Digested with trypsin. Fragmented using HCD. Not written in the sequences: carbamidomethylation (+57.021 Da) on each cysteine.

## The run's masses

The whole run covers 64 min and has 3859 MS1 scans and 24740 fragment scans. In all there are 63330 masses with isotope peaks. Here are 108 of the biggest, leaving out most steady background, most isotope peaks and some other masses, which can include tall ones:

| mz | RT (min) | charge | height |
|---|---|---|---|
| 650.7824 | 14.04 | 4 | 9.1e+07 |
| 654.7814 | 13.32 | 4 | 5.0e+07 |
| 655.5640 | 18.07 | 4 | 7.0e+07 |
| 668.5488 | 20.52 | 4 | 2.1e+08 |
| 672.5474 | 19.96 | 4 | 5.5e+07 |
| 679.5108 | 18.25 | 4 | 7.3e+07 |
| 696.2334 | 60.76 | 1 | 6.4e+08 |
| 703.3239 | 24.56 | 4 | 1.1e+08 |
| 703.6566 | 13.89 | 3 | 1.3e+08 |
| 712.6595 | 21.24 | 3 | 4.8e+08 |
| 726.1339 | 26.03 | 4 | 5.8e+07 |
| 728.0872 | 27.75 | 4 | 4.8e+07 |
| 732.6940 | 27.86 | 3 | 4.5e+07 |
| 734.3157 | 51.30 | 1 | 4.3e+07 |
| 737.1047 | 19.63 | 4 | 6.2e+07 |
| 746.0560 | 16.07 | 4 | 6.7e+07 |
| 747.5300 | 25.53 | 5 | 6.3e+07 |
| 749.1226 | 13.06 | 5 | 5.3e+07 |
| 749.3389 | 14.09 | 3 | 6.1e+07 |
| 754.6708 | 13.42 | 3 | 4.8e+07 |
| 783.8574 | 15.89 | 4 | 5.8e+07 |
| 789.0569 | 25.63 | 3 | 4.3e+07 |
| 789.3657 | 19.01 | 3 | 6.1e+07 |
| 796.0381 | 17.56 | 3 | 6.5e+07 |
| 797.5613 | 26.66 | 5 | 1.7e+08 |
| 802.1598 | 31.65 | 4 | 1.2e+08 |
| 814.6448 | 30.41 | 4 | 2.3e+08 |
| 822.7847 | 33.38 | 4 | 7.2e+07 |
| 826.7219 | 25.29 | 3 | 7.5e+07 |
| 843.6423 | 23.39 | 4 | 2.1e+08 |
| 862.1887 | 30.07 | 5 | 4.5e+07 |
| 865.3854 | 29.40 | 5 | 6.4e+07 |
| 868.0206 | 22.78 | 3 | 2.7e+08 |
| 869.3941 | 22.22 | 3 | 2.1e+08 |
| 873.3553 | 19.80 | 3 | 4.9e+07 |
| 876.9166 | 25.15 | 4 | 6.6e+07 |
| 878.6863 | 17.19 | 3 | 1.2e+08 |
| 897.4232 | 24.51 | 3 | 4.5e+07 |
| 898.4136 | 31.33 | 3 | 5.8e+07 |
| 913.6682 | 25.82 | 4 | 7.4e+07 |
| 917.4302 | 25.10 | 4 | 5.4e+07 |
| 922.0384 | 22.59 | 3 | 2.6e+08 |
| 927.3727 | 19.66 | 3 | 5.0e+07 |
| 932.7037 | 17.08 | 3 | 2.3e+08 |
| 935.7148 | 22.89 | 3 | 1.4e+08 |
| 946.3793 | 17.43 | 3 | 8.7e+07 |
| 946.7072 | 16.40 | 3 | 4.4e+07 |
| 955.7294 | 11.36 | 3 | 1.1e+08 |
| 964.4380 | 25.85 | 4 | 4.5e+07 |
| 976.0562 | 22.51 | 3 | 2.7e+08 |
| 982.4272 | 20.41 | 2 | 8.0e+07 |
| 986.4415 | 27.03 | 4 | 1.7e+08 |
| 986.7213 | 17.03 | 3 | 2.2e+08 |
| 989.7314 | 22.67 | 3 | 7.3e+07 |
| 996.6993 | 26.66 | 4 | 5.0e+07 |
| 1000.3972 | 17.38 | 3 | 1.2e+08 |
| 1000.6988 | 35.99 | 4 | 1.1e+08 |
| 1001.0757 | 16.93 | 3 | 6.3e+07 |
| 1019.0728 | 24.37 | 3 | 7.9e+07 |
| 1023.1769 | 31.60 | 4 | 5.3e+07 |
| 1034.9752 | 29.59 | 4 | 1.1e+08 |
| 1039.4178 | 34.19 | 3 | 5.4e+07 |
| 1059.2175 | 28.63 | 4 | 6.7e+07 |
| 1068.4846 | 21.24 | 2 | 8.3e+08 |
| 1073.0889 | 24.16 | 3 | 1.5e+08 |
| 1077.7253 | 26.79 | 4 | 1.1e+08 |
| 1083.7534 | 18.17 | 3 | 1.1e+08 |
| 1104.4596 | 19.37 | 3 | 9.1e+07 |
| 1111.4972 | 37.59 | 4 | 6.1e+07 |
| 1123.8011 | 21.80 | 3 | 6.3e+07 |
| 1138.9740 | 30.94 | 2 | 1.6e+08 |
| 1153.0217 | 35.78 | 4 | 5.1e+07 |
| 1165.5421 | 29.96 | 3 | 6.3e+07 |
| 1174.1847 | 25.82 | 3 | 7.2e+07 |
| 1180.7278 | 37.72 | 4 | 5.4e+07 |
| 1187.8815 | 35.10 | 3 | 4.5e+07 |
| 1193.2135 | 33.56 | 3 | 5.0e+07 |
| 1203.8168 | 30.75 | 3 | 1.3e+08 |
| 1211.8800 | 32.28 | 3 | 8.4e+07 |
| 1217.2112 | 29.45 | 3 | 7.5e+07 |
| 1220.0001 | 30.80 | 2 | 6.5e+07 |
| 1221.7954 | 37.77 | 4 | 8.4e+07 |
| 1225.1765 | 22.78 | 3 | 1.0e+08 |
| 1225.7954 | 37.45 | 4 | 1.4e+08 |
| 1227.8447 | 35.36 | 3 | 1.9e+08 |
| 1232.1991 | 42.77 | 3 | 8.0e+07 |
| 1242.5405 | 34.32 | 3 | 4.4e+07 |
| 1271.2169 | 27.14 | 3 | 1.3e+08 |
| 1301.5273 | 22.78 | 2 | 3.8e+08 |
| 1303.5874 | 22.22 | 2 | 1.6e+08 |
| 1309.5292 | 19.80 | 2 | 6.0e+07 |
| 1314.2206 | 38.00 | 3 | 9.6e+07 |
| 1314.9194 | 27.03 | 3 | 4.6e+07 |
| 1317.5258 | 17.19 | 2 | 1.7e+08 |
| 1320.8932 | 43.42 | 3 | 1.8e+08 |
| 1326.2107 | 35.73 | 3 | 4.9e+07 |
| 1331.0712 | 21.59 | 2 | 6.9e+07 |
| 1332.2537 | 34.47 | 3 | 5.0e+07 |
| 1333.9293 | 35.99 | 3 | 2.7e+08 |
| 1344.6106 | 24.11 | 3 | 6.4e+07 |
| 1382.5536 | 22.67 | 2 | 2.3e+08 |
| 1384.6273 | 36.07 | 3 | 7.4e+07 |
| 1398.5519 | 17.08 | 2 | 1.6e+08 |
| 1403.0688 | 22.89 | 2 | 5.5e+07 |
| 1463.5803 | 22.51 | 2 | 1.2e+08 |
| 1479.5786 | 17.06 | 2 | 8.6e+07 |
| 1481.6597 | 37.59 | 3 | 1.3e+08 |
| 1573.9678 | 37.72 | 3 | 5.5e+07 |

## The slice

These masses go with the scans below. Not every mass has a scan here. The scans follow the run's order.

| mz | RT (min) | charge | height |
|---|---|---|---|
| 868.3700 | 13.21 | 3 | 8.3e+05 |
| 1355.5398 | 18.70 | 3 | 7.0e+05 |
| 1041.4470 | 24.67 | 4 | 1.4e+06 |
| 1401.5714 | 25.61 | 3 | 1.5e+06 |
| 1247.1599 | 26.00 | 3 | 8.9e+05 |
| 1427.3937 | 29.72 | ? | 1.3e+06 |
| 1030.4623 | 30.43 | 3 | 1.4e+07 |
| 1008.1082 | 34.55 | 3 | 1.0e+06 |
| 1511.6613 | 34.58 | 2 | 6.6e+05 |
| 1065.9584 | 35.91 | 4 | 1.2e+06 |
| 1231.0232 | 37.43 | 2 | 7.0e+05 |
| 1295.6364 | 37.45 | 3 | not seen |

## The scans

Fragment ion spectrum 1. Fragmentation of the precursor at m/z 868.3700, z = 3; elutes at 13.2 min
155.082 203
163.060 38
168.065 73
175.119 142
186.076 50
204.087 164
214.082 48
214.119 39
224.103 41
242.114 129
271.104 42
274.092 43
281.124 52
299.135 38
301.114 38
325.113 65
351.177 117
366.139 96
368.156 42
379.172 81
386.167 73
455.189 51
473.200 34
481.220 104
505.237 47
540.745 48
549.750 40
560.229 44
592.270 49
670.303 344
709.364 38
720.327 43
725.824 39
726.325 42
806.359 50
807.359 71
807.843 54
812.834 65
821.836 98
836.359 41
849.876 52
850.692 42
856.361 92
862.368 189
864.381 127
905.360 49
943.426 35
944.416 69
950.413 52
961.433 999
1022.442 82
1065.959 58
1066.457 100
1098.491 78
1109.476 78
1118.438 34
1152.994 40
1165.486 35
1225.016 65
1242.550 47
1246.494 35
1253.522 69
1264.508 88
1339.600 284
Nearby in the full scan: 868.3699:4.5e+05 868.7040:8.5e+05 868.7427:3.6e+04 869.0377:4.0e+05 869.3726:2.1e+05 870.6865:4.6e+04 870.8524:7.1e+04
Interpreted peaks: 175.12: y1 | 505.24: y5 | 592.27: y6 | 720.33: y7 | 807.36: y8 | 864.38: y9 | 961.43: y10 | 481.22: y10(2+) | 1098.49: y11 | 549.75: y11(2+) | 1242.55: y13 | 1339.60: y14 | 670.30: y14(2+) | 806.36: y17(2+) | 849.88: y18(2+) | 950.41: y20(2+) | 1022.44: y22(2+) | 1065.96: y23(2+) | 1109.48: y24(2+) | 1152.99: y25(2+) | 1225.02: y27(2+) | 1253.52: y28(2+) | 155.08: b2 | 242.11: b3 | 299.14: b4 | 386.17: b5 | 473.20: b6 | 560.23: b7 | 905.36: b11 | 1264.51: b15 | 821.84: b19(2+) | 943.43: y10-H2O | 944.42: y10-NH3 | 540.75: y11-H2O(2+) | 725.82: y15-NH3(2+) | 224.10: b3-H2O | 281.12: b4-H2O | 368.16: b5-H2O | 455.19: b6-H2O | 1118.44: b14-H2O | 1246.49: b15-H2O | 812.83: b19-H2O(2+) | 214.12: a3 | 862.37: prec-H2O(3+) | 379.17: internal PGSH | 726.33: y15-NH3(2+)+i | 1066.46: y23(2+)+i
Candidates, best first:
  PGSGSSSGSSNSGSQPGSHPGSQSGSGER (high)

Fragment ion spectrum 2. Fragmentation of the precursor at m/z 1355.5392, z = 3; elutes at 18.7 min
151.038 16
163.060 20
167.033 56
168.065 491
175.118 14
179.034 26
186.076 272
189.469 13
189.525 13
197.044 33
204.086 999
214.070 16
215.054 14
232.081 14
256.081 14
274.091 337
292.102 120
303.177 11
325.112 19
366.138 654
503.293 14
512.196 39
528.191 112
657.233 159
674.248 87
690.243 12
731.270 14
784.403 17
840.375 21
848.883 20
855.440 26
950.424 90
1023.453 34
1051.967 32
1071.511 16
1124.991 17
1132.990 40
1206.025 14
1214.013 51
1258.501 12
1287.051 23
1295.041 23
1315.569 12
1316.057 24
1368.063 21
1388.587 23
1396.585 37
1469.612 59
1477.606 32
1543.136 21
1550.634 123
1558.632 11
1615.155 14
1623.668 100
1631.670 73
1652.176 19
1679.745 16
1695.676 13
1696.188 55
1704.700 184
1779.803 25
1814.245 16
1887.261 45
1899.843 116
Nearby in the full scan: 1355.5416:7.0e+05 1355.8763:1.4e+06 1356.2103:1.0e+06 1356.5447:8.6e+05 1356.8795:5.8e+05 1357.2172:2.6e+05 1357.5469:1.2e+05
Interpreted peaks: 175.12: y1 | 303.18: y2 | 855.44: y8 | 1071.51: y10 | 168.07: ox HexNAc-2H2O | 186.08: ox HexNAc-H2O | 204.09: ox HexNAc | 274.09: ox NeuAc-H2O | 292.10: ox NeuAc | 366.14: ox HexHexNAc | 512.20: ox HexHexNAcFuc | 528.19: ox Hex2HexNAc | 657.23: ox HexHexNAcNeuAc | 848.88: Y0(2+) | 950.42: Y1(2+) | 1023.45: Y1+Fuc(2+) | 1051.97: Y2(2+) | 1124.99: Y2+Fuc(2+) | 1132.99: Y3(2+) | 1214.01: Y4(2+) | 1295.04: Y5(2+) | 1899.84: Y1
Candidates, best first:
  GYYNQSEGGSHTIQR with an N-glycan of about 2368 Da, composition not settled (high)

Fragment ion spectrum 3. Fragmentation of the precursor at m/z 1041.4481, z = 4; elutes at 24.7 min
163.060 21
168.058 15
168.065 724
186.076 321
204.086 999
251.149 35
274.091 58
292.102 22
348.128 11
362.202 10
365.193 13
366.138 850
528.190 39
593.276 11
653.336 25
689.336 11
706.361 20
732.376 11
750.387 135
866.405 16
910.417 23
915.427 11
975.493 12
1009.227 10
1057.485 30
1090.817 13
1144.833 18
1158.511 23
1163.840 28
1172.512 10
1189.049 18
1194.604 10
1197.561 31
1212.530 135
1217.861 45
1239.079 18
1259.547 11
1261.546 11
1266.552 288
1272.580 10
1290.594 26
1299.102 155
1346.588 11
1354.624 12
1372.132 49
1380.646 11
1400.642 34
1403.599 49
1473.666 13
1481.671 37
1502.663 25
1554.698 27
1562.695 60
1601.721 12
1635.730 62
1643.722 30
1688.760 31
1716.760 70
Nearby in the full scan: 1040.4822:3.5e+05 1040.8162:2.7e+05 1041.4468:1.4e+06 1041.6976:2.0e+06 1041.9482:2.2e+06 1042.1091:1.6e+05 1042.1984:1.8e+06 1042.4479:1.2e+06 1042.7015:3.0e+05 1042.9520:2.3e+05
Interpreted peaks: nothing assigned
Candidates, best first: no confident match

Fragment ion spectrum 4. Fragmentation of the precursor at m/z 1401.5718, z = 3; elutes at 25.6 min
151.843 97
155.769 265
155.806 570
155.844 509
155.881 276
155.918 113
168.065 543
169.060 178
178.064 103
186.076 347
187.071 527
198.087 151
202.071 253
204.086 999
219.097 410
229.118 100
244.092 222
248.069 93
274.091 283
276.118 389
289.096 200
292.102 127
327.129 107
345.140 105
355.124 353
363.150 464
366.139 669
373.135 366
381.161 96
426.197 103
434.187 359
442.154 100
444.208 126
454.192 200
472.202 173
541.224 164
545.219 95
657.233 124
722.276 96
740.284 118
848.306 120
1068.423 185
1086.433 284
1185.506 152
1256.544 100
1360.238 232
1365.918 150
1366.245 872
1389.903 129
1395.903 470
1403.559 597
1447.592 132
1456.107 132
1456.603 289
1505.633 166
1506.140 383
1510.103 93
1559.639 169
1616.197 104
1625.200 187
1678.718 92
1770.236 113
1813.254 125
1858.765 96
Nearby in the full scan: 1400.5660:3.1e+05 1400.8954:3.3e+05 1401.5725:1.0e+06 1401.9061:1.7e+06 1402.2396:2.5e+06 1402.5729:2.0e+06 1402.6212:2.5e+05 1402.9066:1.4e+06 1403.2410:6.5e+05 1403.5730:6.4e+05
Interpreted peaks: nothing assigned
Candidates, best first:
  MVDYHAANQAYQYGPSSGGNGTGGGGGMGDYM(+15.99)AQEDDWDR via the M+1 peak (very low)
  MVDYHAANQAYQYGPSSGGNGTGGGGGM(+15.99)GDYMAQEDDWDR via the M+1 peak (very low)
  MVDYHAANQAYQYGPSSGGNGTGGGGGMGDYMAQEDDW(+15.99)DR via the M+1 peak (very low)
  MVDYHAANQAYQYGP(+15.99)SSGGNGTGGGGGMGDYMAQEDDWDR via the M+1 peak (very low)

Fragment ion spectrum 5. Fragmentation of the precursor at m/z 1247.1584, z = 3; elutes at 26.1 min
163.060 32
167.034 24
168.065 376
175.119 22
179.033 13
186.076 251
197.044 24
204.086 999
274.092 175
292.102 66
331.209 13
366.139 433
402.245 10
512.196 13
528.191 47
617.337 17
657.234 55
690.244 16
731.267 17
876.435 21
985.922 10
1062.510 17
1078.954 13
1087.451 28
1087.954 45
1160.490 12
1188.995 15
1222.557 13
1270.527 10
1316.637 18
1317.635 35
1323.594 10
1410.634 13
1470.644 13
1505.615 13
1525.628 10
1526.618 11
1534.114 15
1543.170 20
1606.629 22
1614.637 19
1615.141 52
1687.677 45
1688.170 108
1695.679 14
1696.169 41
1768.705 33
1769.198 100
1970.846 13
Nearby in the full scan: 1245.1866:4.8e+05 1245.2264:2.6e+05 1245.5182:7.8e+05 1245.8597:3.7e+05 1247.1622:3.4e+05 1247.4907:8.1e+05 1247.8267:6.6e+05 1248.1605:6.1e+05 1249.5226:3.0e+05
Interpreted peaks: nothing assigned
Candidates, best first: none found

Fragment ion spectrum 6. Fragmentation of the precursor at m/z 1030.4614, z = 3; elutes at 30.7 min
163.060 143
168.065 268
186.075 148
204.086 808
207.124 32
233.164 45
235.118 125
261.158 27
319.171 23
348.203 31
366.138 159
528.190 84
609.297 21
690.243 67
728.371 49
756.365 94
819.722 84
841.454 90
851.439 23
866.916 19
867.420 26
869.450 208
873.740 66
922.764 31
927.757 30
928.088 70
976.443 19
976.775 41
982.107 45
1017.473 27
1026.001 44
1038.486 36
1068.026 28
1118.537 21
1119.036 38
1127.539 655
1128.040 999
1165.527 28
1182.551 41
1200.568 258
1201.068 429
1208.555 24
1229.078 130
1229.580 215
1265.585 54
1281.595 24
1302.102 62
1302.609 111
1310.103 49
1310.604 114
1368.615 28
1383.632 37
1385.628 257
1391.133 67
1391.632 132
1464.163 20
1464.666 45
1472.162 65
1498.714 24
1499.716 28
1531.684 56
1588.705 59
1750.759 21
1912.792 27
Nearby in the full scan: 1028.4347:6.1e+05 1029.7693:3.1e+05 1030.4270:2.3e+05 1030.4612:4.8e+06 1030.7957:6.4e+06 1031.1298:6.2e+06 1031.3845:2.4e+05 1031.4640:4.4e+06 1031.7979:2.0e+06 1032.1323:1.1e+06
Interpreted peaks: 261.16: y2 | 869.45: b8 | 1127.54: b12 | 1499.72: b18 | 1200.57: b31(2+) | 1472.16: b37(2+) | 851.44: b8-H2O | 1281.60: b15-NH3 | 1201.07: b31(2+)+i
Candidates, best first:
  MAAEKQIPGGGSGGGGSGGGGGGGGSGGGRSAGGDENK (low)

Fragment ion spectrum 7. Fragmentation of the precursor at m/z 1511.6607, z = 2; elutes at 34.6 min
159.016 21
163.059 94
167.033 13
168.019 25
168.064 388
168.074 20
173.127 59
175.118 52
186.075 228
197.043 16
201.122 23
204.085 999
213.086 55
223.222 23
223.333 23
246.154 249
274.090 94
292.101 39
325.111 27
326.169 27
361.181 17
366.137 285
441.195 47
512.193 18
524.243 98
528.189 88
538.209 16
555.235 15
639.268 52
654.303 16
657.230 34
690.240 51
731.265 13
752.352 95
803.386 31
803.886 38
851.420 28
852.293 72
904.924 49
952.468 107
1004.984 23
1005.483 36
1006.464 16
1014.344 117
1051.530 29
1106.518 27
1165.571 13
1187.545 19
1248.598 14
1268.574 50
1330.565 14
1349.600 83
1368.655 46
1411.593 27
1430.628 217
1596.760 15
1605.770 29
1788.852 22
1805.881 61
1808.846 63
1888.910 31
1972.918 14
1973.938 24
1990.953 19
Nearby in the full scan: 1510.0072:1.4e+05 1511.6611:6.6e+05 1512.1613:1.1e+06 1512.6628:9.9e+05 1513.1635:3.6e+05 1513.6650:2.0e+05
Interpreted peaks: 175.12: y1 | 246.15: y2 | 1605.77: y15 | 201.12: b2 | 173.13: a2 | 168.06: ox HexNAc-2H2O | 186.08: ox HexNAc-H2O | 204.09: ox HexNAc | 366.14: ox HexHexNAc | 528.19: ox Hex2HexNAc | 1004.98: Y1(2+) | 1106.52: Y2(2+) | 1187.55: Y3(2+) | 1268.57: Y4(2+) | 1349.60: Y5(2+) | 1805.88: Y0 | 1005.48: Y1(2+)+i
Candidates, best first:
  ISEADSSLLSENLSNAR plus an N-glycan near 1216 Da; its composition is open (high)

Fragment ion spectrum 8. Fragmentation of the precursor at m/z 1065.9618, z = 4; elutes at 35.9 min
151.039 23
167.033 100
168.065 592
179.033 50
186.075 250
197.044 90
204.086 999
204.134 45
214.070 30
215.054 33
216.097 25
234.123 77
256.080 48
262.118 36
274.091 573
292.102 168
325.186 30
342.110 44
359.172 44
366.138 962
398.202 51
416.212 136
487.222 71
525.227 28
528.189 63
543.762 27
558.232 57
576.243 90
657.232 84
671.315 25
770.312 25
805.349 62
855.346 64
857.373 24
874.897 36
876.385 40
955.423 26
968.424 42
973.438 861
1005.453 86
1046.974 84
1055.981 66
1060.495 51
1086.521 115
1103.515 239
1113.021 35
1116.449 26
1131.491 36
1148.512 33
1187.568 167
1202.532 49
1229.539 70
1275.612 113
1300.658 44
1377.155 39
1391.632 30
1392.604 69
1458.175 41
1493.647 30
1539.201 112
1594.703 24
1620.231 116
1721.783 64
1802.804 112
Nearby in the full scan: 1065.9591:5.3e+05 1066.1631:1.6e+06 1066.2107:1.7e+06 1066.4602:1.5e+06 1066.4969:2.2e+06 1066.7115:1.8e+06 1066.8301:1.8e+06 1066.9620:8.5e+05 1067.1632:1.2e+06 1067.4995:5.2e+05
Interpreted peaks: nothing assigned
Candidates, best first: not identified

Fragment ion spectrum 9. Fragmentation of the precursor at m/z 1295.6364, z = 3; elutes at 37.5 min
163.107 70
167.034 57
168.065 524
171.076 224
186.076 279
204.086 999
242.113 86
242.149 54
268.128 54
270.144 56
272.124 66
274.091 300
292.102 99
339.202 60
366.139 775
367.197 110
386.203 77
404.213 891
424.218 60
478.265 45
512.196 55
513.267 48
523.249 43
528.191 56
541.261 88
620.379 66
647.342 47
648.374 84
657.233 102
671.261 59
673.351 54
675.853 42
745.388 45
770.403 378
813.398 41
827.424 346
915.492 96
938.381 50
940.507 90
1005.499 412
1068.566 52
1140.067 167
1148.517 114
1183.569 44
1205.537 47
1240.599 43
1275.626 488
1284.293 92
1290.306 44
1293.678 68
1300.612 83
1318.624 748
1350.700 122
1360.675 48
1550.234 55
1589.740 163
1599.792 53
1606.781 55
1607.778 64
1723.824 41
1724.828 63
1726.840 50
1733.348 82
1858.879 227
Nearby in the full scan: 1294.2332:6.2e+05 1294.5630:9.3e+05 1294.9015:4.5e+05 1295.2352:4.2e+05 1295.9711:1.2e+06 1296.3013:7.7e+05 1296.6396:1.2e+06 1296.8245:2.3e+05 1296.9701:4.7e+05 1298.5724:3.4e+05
Interpreted peaks: nothing assigned
Candidates, best first: no reliable match

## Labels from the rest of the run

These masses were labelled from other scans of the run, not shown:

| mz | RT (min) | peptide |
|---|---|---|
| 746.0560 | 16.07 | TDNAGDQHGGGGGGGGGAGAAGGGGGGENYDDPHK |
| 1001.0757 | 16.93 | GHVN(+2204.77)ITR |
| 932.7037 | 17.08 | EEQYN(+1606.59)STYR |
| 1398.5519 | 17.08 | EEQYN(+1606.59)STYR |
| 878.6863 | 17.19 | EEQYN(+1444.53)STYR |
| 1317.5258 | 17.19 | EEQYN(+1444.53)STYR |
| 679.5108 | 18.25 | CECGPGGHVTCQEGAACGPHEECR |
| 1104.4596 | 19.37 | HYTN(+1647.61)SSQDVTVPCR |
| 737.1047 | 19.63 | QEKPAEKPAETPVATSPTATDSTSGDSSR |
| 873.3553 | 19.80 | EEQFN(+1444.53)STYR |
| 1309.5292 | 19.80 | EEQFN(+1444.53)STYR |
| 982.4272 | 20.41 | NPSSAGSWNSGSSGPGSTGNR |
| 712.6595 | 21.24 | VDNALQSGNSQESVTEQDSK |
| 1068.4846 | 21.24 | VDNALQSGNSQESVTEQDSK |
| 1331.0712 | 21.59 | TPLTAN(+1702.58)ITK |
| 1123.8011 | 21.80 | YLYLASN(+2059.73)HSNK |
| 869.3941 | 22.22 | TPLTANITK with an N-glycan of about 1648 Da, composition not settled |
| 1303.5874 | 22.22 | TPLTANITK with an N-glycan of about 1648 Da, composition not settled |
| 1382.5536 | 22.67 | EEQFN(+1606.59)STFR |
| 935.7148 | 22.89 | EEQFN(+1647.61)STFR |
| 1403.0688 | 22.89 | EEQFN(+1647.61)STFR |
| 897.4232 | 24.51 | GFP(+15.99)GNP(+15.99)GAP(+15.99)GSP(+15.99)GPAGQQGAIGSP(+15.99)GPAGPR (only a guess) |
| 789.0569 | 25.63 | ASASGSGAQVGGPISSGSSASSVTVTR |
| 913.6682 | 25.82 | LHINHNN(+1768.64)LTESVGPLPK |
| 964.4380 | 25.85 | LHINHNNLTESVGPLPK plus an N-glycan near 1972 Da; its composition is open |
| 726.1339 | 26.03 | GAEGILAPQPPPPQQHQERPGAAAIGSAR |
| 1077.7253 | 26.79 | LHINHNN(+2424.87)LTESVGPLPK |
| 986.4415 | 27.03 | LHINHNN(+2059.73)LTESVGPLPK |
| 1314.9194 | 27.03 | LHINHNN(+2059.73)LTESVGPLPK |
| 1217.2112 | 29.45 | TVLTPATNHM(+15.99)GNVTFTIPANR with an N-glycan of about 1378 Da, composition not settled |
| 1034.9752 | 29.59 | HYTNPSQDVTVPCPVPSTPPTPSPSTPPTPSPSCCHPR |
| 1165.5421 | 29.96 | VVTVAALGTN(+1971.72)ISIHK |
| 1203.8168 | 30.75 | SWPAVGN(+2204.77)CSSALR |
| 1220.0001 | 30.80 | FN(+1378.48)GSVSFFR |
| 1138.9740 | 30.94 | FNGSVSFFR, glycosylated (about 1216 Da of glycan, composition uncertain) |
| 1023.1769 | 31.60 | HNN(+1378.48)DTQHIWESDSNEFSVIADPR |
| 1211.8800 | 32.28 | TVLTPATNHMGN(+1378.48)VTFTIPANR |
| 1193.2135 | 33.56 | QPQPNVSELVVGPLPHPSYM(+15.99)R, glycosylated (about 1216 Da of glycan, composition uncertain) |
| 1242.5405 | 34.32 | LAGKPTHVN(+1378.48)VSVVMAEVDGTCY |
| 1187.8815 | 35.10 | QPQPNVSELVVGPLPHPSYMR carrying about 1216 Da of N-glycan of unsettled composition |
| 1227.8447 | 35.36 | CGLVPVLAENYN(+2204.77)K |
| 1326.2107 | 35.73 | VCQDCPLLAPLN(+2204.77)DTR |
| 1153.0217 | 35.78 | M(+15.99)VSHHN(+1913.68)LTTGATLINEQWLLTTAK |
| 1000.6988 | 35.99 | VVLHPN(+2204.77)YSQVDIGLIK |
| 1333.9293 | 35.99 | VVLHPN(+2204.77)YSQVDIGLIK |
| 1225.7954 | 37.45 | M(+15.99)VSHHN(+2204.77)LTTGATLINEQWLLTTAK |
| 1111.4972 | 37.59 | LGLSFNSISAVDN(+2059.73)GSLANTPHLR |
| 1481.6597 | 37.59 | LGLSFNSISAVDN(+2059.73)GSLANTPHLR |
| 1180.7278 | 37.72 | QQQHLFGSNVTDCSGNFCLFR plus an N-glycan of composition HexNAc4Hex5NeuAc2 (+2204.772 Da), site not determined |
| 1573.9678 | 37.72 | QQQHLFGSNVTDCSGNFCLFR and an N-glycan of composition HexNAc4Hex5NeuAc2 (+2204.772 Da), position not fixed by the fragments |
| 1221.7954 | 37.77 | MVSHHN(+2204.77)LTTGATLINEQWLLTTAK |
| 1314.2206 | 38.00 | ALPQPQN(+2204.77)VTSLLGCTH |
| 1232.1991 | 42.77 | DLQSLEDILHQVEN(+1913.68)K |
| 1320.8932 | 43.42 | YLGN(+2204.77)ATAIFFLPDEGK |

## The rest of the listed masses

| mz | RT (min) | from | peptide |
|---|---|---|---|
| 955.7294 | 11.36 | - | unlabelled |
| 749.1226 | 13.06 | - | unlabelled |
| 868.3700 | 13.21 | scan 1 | PGSGSSSGSSNSGSQPGSHPGSQSGSGER |
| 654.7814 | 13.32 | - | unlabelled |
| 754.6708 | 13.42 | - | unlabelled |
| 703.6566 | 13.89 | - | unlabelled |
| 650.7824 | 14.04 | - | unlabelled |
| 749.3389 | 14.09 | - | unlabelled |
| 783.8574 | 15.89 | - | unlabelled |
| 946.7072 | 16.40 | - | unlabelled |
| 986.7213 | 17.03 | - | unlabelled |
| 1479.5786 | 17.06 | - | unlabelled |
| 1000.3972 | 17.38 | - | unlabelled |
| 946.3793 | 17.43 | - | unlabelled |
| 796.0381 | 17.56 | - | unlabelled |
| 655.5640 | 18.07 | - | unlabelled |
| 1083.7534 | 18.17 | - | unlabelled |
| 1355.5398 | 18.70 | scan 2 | GYYNQSEGGSHTIQR, glycosylated (about 2368 Da of glycan, composition uncertain) |
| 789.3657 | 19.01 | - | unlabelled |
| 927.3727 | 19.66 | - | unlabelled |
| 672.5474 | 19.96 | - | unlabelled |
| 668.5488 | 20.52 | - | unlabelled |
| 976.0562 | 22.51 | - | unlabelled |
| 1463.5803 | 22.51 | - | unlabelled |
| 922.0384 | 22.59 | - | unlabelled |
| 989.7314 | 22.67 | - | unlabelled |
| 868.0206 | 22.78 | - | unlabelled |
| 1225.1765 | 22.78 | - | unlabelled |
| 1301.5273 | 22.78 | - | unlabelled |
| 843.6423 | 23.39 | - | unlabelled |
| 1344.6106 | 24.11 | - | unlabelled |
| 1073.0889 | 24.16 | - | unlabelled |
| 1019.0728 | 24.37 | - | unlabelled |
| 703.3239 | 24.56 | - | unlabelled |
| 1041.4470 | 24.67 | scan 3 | unlabelled |
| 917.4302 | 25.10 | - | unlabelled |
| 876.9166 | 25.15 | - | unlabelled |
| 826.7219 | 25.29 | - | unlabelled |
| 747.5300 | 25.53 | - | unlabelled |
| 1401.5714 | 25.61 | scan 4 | MVDYHAANQAYQYGPSSGGNGTGGGGGMGDYM(+15.99)AQEDDWDR via the M+1 peak (only a guess) |
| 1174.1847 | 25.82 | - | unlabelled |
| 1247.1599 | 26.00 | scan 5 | unlabelled |
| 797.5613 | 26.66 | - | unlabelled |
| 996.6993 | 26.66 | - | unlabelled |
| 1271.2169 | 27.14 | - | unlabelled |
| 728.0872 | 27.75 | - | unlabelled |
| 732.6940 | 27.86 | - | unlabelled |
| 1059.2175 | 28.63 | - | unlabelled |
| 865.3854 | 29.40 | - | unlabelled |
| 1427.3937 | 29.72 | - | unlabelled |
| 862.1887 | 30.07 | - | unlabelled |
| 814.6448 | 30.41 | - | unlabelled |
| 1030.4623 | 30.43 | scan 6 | MAAEKQIPGGGSGGGGSGGGGGGGGSGGGRSAGGDENK (uncertain) |
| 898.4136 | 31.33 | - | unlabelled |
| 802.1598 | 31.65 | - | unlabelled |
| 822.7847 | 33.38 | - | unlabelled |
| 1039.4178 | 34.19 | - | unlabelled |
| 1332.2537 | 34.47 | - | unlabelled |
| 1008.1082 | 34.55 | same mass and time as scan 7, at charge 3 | ISEADSSLLSENLSNAR plus an N-glycan near 1216 Da; its composition is open |
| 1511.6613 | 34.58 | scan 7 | ISEADSSLLSENLSNAR, glycosylated (about 1216 Da of glycan, composition uncertain) |
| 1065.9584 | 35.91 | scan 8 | unlabelled |
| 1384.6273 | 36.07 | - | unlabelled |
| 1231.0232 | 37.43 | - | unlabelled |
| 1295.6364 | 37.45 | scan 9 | unlabelled |
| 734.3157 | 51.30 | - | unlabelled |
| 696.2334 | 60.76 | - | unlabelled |